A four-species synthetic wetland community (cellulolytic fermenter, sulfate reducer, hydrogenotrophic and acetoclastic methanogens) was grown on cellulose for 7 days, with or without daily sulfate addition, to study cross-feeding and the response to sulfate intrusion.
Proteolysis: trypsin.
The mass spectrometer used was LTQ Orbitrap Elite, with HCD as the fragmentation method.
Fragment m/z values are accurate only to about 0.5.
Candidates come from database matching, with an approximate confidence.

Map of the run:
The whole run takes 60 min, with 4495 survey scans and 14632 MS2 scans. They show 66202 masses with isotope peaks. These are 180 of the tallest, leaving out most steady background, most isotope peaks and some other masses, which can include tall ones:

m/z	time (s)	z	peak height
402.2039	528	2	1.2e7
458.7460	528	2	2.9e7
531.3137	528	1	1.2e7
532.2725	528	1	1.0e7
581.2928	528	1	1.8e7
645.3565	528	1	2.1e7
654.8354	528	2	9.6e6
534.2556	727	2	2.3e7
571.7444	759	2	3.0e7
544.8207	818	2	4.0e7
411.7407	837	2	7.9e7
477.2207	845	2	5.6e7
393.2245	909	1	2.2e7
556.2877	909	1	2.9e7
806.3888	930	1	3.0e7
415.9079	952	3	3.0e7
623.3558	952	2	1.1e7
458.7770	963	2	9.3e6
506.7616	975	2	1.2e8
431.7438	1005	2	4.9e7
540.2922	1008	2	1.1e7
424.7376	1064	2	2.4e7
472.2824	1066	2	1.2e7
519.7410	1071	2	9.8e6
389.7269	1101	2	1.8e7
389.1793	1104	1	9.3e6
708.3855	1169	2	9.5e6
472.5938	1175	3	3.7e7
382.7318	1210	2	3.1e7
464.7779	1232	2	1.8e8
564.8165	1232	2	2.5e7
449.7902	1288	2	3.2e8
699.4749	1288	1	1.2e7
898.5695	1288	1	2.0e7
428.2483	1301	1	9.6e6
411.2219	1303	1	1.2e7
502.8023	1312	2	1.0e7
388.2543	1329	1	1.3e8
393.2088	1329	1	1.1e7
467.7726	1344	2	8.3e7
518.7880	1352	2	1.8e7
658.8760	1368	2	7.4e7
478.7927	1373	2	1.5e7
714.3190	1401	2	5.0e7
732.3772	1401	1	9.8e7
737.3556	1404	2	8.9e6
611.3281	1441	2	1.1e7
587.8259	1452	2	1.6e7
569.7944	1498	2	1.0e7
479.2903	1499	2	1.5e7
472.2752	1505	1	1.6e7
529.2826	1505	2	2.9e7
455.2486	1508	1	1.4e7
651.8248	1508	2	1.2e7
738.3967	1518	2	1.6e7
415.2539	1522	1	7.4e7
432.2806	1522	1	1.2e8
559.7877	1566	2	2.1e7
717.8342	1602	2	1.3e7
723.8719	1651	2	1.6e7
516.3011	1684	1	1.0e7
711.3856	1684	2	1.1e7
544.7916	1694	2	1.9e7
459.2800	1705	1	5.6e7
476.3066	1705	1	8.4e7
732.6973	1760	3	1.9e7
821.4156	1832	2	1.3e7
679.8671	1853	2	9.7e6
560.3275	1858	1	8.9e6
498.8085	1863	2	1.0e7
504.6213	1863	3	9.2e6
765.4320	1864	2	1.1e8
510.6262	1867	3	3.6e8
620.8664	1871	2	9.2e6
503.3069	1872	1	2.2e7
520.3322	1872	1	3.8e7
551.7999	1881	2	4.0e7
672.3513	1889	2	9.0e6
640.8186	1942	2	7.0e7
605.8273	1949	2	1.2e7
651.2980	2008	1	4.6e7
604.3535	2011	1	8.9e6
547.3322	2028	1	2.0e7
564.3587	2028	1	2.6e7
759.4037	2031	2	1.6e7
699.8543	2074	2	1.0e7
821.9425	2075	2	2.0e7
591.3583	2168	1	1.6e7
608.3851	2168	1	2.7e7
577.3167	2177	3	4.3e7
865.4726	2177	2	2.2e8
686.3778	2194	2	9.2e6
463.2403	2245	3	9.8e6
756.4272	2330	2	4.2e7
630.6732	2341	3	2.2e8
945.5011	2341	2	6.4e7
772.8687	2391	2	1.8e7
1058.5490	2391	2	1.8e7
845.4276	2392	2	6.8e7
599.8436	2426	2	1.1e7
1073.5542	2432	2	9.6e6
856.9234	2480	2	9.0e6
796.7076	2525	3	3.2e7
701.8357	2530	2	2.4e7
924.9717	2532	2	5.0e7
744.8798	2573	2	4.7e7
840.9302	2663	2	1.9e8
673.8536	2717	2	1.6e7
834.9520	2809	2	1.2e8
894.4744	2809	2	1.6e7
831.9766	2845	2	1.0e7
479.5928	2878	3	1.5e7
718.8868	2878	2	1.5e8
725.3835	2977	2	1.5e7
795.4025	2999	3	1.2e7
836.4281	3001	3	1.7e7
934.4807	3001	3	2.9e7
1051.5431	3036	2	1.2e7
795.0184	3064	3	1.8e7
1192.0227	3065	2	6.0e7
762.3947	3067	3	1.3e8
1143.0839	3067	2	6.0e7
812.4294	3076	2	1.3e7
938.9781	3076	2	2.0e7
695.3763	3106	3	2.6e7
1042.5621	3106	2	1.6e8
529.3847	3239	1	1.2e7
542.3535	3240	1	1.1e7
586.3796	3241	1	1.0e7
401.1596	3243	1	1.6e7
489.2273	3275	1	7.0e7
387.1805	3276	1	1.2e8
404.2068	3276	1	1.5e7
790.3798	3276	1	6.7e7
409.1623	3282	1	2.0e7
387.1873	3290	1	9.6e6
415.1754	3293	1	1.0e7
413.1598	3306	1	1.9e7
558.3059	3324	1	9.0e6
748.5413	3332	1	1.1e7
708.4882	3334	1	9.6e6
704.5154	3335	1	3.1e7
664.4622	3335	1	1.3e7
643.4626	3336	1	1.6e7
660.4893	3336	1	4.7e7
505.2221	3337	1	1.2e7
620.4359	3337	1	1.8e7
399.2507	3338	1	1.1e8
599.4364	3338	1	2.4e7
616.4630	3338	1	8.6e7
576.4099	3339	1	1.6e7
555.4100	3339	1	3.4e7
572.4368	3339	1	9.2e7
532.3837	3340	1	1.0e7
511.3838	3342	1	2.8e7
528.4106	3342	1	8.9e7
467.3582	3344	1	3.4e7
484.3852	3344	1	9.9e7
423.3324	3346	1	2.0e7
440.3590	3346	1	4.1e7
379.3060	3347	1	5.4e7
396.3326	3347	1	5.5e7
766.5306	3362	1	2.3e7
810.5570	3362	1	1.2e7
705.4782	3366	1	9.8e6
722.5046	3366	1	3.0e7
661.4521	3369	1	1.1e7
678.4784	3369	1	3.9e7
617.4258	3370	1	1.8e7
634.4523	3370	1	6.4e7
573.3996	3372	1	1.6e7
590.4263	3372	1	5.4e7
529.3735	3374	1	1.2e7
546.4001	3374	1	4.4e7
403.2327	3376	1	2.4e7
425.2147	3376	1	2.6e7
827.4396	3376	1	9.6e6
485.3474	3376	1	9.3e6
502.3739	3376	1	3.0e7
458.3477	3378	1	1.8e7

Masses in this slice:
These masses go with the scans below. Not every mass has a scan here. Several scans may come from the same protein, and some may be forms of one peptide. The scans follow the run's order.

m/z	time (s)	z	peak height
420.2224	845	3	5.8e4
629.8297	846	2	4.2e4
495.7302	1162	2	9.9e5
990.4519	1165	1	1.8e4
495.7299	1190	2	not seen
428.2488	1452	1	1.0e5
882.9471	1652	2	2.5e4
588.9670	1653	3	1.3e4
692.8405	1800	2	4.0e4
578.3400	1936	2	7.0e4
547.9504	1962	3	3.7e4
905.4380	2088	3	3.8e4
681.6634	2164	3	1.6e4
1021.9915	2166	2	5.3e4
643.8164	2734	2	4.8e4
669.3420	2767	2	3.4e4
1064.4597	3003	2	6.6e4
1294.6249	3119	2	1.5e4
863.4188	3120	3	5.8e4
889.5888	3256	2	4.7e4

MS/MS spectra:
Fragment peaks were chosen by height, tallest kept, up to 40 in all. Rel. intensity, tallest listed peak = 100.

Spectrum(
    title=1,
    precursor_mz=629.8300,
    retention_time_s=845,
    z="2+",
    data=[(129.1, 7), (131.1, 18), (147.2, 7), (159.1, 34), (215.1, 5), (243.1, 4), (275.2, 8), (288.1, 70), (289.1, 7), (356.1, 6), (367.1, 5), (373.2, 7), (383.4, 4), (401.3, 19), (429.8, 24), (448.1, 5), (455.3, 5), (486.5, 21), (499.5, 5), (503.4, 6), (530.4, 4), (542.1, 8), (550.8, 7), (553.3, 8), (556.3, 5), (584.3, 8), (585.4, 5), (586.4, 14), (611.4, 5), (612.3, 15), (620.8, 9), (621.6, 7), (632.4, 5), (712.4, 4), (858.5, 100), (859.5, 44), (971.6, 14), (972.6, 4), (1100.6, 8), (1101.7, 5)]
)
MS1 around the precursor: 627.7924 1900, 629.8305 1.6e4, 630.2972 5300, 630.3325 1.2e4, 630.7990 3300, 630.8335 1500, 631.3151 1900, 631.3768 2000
Fragment annotation:
  129.1 y1-18
  131.1 a2
  147.2 y1
  159.1 b2
  275.2 y2
  288.1 b3
  373.2 a4
  383.4 b4-18
  401.3 b4
  429.8 y7(2+)
  486.5 y8(2+)
  503.4 y4
  550.8 y9(2+)
  586.4 y10(2+)
  620.8 parent-18(2+)
  632.4 y5
  858.5 y7
  859.5 y7 M+1
  971.6 y8
  972.6 y8 M+1
  1100.6 y9
  1101.7 y9 M+1
Leading candidate: SAELPEEVEKK (secure, 99%)

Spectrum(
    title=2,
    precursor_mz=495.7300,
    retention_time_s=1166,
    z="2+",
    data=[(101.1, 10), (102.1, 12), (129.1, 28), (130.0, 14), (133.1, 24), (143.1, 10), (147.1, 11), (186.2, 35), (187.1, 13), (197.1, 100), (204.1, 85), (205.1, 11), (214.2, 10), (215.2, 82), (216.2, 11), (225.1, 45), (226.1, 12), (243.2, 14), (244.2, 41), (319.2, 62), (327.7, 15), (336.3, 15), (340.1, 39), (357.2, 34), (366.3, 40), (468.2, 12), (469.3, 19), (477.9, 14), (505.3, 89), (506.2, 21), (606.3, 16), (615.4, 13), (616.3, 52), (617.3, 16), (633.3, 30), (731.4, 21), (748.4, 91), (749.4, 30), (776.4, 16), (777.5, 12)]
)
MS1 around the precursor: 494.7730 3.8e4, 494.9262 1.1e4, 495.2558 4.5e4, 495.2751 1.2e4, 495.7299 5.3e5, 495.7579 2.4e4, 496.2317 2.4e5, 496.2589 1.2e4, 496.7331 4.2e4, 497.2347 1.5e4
Fragment annotation:
  102.1 a1
  129.1 y1-18
  147.1 y1
  186.2 y2-18
  204.1 y2
  215.2 a2
  225.1 b2-18
  243.2 b2
  319.2 y3
  340.1 b3-18
  468.2 b4-18
  505.3 y4
  506.2 y4 M+1
  633.3 y5
  748.4 y6
  749.4 y6 M+1
Leading candidate: ELDQWDGK (secure, 99%)

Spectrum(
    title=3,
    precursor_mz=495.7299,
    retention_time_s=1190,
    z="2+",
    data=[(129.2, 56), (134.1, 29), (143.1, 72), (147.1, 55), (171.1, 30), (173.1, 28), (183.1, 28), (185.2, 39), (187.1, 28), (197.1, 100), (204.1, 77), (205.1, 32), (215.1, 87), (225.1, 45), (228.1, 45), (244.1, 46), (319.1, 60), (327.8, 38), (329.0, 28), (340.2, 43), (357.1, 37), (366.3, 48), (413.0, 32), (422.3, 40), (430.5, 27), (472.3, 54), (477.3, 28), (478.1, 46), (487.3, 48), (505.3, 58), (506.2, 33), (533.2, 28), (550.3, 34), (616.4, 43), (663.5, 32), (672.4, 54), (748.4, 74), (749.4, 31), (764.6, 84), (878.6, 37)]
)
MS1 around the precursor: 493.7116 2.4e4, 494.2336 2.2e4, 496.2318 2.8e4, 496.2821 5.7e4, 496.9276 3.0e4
Same precursor as scan 2 and at about the same time. The peaks in common include that scan's y1, y2, y3, y4 and y6.
Fragment annotation:
  147.1 y1
  187.1 y2-17
  204.1 y2
  215.1 a2
  225.1 b2-18
  319.1 y3
  340.2 b3-18
  505.3 y4
  672.4 b5
  748.4 y6
  749.4 y6 M+1
Leading candidate: ELDQWDGK (secure, 99%)

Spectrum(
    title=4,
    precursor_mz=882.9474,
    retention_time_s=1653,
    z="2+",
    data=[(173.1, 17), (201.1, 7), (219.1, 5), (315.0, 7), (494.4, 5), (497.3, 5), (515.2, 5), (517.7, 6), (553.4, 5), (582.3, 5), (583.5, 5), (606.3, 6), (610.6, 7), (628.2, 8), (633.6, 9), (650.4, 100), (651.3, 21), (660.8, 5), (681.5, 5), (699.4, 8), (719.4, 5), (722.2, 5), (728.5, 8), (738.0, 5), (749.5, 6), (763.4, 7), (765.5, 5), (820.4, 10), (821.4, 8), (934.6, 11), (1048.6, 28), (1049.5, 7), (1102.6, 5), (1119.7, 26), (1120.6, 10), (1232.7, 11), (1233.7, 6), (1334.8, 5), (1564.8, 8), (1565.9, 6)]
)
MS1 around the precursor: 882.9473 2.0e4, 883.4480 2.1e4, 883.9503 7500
Fragment annotation:
  173.1 a2
  201.1 b2
  515.2 b6-18
  553.4 y4
  628.2 b7-18
  650.4 y5
  651.3 y5 M+1
  699.4 b8-18
  763.4 y6
  820.4 y7
  934.6 y8
  1048.6 y9
  1049.5 y9 M+1
  1102.6 y10-17
  1119.7 y10
  1120.6 y10 M+1
  1232.7 y11
  1233.7 y11 M+1
  1564.8 y15
  1565.9 y15 M+1
Leading candidate: TVSGSTLANNGIPSQYR (secure, 99%)

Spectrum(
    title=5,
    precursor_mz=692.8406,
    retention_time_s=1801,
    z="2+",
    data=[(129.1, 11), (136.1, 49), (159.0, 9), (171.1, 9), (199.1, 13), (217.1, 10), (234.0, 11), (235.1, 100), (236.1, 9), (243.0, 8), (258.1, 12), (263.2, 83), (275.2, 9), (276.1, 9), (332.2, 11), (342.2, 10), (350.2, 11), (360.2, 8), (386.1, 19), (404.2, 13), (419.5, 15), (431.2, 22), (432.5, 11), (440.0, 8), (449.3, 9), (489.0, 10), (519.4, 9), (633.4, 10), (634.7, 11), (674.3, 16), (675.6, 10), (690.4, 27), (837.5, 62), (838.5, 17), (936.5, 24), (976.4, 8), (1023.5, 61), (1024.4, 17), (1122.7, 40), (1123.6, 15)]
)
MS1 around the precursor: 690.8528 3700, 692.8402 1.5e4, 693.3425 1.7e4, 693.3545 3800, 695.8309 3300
Fragment annotation:
  129.1 y1-18
  136.1 Y immonium
  235.1 a2
  258.1 y2-17
  263.2 b2
  275.2 y2
  404.2 y3
  431.2 b4-18
  449.3 b4
  519.4 y4
  633.4 y5
  690.4 y6
  837.5 y7
  838.5 y7 M+1
  936.5 y8
  1023.5 y9
  1024.4 y9 M+1
  1122.7 y10
  1123.6 y10 M+1
Leading candidate: VYVSVFGNDEQK (secure, 99%)

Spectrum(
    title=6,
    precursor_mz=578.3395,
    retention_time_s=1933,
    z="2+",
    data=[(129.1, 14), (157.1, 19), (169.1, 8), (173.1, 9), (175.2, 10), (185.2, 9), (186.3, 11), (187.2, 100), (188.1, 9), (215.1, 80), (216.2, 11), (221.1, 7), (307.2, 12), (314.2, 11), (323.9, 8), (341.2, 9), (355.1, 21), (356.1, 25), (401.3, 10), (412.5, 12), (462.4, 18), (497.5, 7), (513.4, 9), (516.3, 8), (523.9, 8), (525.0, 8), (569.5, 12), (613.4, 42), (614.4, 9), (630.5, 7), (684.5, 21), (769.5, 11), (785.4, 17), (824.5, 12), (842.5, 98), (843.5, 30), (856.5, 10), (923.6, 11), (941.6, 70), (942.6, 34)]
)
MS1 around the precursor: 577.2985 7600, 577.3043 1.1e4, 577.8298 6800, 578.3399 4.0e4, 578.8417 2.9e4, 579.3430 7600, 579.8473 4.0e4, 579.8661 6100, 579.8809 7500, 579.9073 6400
Fragment annotation:
  157.1 y1-18
  175.2 y1
  187.2 a2
  215.1 b2
  307.2 y5(2+)
  314.2 b3
  401.3 y3
  462.4 y9-18(2+)
  516.3 y4
  569.5 parent-18(2+)
  613.4 y5
  614.4 y5 M+1
  684.5 y6
  785.4 y7
  824.5 y8-18
  842.5 y8
  843.5 y8 M+1
  923.6 y9-18
  941.6 y9
  942.6 y9 M+1
Leading candidate: TLVGTAPDIIR (secure, 99%)

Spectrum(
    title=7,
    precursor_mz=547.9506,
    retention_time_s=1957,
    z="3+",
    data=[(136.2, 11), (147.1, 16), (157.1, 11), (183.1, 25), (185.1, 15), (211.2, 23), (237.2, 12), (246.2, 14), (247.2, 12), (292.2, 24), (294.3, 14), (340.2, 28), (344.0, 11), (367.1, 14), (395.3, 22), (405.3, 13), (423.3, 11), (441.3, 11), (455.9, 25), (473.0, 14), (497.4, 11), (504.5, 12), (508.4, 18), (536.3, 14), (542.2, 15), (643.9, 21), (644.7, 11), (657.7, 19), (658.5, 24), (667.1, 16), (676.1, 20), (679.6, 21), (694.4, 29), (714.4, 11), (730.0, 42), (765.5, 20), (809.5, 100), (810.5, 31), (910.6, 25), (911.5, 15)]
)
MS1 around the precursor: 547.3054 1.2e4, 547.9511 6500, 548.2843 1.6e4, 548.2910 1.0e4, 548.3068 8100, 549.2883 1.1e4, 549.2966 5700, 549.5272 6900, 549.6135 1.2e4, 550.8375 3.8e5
Fragment annotation:
  136.2 Y immonium
  147.1 y1
  292.2 b2
  294.3 y2
  395.3 y3
  405.3 y7(2+)
  455.9 y8(2+)
  508.4 y4
  542.2 parent-18(3+)
  676.1 y12(2+)
  694.4 y6
  714.4 b6-18
  809.5 y7
  810.5 y7 M+1
  910.6 y8
  911.5 y8 M+1
Leading candidate: YKPLETTDGELTFK (secure, 99%)

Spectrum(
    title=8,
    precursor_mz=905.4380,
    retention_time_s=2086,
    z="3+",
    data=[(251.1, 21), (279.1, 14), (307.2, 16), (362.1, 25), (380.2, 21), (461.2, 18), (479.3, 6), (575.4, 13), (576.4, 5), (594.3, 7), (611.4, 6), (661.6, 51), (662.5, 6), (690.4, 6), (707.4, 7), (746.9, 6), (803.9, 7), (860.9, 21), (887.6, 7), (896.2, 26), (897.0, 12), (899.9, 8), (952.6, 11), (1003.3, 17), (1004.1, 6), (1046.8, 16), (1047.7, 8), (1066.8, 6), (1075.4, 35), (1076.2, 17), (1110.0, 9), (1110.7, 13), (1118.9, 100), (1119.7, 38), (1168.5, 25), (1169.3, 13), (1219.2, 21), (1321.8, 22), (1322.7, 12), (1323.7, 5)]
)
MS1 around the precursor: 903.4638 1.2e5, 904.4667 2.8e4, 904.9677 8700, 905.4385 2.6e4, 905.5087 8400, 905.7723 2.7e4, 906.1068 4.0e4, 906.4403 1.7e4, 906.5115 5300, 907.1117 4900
Fragment annotation:
  251.1 a2
  279.1 b2
  362.1 b3-18
  380.2 b3
  461.2 b4-18
  479.3 b4
  575.4 y6
  576.4 y6 M+1
  661.6 y12(2+)
  690.4 y7
  803.9 y15(2+)
  860.9 y16(2+)
  896.2 y17(2+)
  899.9 parent-18(3+)
  952.6 y18(2+)
  1003.3 y19(2+)
  1046.8 y20(2+)
  1075.4 y21(2+)
  1118.9 y22(2+)
  1168.5 y23(2+)
  1321.8 y12
  1322.7 y12 M+1
Leading candidate: DYTVSGSTLANNGIPSQYRN[+0.9840]GINSGK (favoured, 70%); else DYTVSGSTLANNGIPSQYRNGIN[+0.9840]SGK (outside chance, 15%)

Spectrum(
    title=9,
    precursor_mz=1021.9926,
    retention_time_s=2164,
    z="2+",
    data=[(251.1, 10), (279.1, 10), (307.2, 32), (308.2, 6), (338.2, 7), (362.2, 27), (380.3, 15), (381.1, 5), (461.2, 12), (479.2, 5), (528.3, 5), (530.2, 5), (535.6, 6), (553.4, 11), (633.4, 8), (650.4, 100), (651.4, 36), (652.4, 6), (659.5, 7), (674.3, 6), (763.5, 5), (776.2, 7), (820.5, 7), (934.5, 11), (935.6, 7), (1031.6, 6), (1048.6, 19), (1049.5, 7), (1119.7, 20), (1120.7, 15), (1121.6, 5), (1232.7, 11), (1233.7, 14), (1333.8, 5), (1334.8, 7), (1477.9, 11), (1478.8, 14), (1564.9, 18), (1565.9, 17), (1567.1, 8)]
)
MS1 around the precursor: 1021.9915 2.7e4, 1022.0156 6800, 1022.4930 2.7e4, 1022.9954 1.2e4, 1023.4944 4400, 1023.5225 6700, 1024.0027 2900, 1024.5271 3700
Against scan 4, the neutral mass is about 278.09 Da heavier. The peaks in common include scan 4's y5, y6, y7, y8, y9, y10, y11 and y15. Moved by the same mass: that scan's b2 to 479.2 (b4 here).
Fragment annotation:
  251.1 a2
  279.1 b2
  338.2 y2
  362.2 b3-18
  380.3 b3
  381.1 b3 M+1
  461.2 b4-18
  479.2 b4
  553.4 y4
  633.4 y5-17
  650.4 y5
  651.4 y5 M+1
  763.5 y6
  820.5 y7
  934.5 y8
  935.6 y8 M+1
  1031.6 y9-17
  1048.6 y9
  1049.5 y9 M+1
  1119.7 y10
  1120.7 y10 M+1
  1232.7 y11
  1333.8 y12
  1477.9 y14
  1564.9 y15
  1565.9 y15 M+1
Leading candidate: DYTVSGSTLANNGIPSQYR (secure, 99%)

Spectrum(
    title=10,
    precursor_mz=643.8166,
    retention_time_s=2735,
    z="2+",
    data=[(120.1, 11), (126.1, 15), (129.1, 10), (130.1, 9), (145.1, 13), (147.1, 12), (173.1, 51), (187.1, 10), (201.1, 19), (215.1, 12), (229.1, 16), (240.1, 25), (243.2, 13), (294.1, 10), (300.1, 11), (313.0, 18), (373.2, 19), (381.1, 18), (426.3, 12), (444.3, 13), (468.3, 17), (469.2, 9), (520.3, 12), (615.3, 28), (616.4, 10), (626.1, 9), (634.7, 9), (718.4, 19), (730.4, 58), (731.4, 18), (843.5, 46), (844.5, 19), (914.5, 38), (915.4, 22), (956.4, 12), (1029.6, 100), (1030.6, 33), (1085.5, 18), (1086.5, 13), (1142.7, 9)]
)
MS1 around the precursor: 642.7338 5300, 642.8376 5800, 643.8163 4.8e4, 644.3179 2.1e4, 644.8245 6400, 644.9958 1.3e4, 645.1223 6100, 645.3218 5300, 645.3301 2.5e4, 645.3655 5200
Fragment annotation:
  120.1 F immonium
  129.1 y1-18
  145.1 b2
  147.1 y1
  240.1 b3-18
  294.1 y2
  373.2 b4
  381.1 y3
  426.3 b5-18
  444.3 b5
  468.3 y4
  615.3 y5
  616.4 y5 M+1
  634.7 parent-18(2+)
  730.4 y6
  731.4 y6 M+1
  843.5 y7
  844.5 y7 M+1
  914.5 y8
  915.4 y8 M+1
  1029.6 y9
  1030.6 y9 M+1
  1142.7 y10
Leading candidate: GSIDALDFSSFK (secure, 99%)

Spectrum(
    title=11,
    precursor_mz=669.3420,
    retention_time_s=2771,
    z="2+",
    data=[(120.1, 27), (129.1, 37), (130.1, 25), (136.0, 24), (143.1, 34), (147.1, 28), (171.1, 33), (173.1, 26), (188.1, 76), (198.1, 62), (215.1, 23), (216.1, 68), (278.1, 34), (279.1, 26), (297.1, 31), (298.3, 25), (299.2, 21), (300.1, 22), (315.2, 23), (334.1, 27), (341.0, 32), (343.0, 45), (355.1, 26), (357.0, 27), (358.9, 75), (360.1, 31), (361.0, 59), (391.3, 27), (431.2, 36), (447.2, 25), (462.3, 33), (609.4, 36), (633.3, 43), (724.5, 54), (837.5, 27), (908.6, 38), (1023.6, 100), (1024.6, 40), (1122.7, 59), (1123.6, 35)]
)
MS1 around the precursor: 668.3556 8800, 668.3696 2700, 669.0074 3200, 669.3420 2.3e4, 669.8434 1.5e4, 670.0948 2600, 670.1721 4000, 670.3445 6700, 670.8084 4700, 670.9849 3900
Fragment annotation:
  120.1 F immonium
  129.1 y1-18
  147.1 y1
  188.1 a2
  198.1 b2-18
  216.1 b2
  278.1 y2
  297.1 b3-18
  315.2 b3
  391.3 y3
  462.3 y4
  609.4 y5
  724.5 y6
  837.5 y7
  908.6 y8
  1023.6 y9
  1024.6 y9 M+1
  1122.7 y10
  1123.6 y10 M+1
Leading candidate: NTVDAIDFAIMK (secure, 99%)

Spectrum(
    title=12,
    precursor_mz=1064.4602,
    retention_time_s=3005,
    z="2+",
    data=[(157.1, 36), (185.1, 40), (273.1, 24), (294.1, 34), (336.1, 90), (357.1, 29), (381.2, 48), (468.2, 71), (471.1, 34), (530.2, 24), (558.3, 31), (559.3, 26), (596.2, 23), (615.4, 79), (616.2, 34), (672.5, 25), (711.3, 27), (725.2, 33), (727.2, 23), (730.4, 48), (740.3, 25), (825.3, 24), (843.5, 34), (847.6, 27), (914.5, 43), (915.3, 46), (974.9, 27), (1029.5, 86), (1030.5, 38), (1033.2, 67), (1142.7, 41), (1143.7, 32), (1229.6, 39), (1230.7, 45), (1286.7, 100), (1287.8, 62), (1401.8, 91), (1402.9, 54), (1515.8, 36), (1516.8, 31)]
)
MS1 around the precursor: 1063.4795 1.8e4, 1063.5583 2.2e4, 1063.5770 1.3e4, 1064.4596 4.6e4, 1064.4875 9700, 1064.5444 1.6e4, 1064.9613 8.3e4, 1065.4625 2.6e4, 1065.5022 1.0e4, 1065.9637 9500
Against scan 10, this peptide measures about 841.29 Da heavier. The peaks in common include scan 10's y3, y4, y5, y6, y7, y8, y9 and y10.
Fragment annotation:
  294.1 y2
  336.1 b3
  381.2 y3
  468.2 y4
  596.2 b5-17
  615.4 y5
  616.2 y5 M+1
  727.2 b6
  730.4 y6
  825.3 b7-17
  843.5 y7
  914.5 y8
  1029.5 y9
  1030.5 y9 M+1
  1142.7 y10
  1143.7 y10 M+1
  1229.6 y11
  1286.7 y12
  1287.8 y12 M+1
  1401.8 y13
  1402.9 y13 M+1
  1515.8 y14
  1516.8 y14 M+1
Leading candidate: YGDYNNDGSIDALDFSSFK (secure, 99%)

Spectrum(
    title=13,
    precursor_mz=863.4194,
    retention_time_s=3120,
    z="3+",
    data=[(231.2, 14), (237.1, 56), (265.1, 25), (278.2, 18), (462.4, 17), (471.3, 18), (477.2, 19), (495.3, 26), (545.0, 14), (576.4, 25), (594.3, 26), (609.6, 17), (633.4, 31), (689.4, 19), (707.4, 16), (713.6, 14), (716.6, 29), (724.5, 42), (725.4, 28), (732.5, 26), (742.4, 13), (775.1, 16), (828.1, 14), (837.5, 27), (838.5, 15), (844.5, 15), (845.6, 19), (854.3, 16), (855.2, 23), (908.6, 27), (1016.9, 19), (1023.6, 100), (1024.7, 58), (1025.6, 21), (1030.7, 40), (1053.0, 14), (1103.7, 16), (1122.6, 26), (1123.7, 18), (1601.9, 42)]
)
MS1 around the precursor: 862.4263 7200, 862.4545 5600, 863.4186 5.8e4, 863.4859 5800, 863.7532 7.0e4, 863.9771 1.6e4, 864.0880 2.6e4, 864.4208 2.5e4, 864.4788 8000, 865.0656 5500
Relative to scan 11, this peptide measures about 1250.57 Da heavier. Recurring here: that scan's y2, y4, y5, y6, y7, y8, y9 and y10.
Fragment annotation:
  237.1 a2
  265.1 b2
  278.2 y2
  462.4 y4
  477.2 b4-18
  495.3 b4
  576.4 b5-18
  594.3 b5
  609.6 y5
  689.4 b6-18
  707.4 b6 or y6-17
  724.5 y6
  837.5 y7
  838.5 y7 M+1
  908.6 y8
  1023.6 y9
  1024.7 y9 M+1
  1122.6 y10
  1123.7 y10 M+1
Leading candidate: TYTEVLDLNSDNTVDAIDFAIMK (secure, 99%)

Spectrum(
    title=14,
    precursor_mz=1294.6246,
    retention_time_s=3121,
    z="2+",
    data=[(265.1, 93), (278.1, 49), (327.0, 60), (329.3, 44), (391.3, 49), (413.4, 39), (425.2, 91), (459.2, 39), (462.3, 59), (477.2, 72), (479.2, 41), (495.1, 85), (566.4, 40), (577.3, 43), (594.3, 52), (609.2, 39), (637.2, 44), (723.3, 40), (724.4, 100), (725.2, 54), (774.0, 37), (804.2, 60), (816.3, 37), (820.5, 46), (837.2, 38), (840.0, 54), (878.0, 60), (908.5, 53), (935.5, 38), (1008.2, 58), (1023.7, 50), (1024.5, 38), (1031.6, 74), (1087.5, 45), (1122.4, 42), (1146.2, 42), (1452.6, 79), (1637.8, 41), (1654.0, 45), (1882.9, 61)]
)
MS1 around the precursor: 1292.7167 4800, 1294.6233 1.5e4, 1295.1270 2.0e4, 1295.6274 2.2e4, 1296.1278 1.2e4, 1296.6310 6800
Same neutral mass as scan 13, in a different charge state and at about the same time. Shared peaks include that scan's y2, y4, y5, y6, y7, y8, y9 and y10.
Fragment annotation:
  265.1 b2
  278.1 y2
  391.3 y3
  462.3 y4
  477.2 b4-18
  495.1 b4
  594.3 b5
  609.2 y5
  724.4 y6
  837.2 y7
  908.5 y8
  935.5 b8
  1023.7 y9
  1024.5 y9 M+1
  1031.6 b9-18
  1122.4 y10
  1452.6 y13
  1654.0 y15
Leading candidate: TYTEVLDLNSDNTVDAIDFAIMK (secure, 99%)

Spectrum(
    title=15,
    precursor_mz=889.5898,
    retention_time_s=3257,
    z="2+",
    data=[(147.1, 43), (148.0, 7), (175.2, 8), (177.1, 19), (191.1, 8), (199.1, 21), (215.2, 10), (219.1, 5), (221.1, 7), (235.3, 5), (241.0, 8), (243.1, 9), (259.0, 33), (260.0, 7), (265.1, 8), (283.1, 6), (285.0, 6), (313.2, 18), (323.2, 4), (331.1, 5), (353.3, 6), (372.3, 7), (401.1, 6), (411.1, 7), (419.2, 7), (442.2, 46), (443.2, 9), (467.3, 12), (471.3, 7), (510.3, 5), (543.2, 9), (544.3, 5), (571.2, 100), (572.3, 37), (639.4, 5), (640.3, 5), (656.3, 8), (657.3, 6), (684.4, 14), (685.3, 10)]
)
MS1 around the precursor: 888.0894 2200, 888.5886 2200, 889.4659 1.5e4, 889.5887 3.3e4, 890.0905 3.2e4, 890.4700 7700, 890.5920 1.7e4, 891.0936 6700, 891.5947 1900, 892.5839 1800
Fragment annotation: no assignments
Leading candidate: no confident match

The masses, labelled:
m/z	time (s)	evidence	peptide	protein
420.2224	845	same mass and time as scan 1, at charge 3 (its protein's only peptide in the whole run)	SAELPEEVEKK	lon (rests on one peptide)
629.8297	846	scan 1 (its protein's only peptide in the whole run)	SAELPEEVEKK	lon (rests on one peptide)
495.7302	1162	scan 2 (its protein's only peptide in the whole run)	ELDQWDGK	Uncharacterized protein (B8I027) (rests on one peptide)
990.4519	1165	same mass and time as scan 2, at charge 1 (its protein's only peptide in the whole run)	ELDQWDGK	Uncharacterized protein (B8I027) (rests on one peptide)
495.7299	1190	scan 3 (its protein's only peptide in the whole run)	ELDQWDGK	Uncharacterized protein (B8I027) (rests on one peptide)
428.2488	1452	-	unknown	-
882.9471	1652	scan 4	TVSGSTLANNGIPSQYR	cellulase (B8I3M0)
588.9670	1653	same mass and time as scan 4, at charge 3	TVSGSTLANNGIPSQYR	cellulase (B8I3M0)
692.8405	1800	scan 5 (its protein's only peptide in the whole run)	VYVSVFGNDEQK	rbfA (rests on one peptide)
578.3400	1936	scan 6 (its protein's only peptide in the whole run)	TLVGTAPDIIR	hprK (rests on one peptide)
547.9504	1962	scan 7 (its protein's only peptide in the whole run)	YKPLETTDGELTFK	Uncharacterized protein (B8I1P5) (rests on one peptide)
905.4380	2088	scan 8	DYTVSGSTLANNGIPSQYRN[+0.9840]GINSGK (site uncertain)	cellulase (B8I3M0)
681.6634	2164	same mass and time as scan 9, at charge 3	DYTVSGSTLANNGIPSQYR	cellulase (B8I3M0)
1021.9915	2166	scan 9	DYTVSGSTLANNGIPSQYR	cellulase (B8I3M0)
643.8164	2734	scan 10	GSIDALDFSSFK	cellulase (B8I3M0)
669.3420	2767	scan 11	NTVDAIDFAIMK	cellulase (B8I3M0)
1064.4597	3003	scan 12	YGDYNNDGSIDALDFSSFK	cellulase (B8I3M0)
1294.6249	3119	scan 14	TYTEVLDLNSDNTVDAIDFAIMK	cellulase (B8I3M0)
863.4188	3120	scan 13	TYTEVLDLNSDNTVDAIDFAIMK	cellulase (B8I3M0)
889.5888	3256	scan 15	unknown	-

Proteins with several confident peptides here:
- Scans 4, 8, 9, 10, 11, 12, 13 and 14: 7 peptides of cellulase (Ccel_2017, B8I3M0). These scans cover residues 71-96, 241-259 and 268-290 of its 303 residues.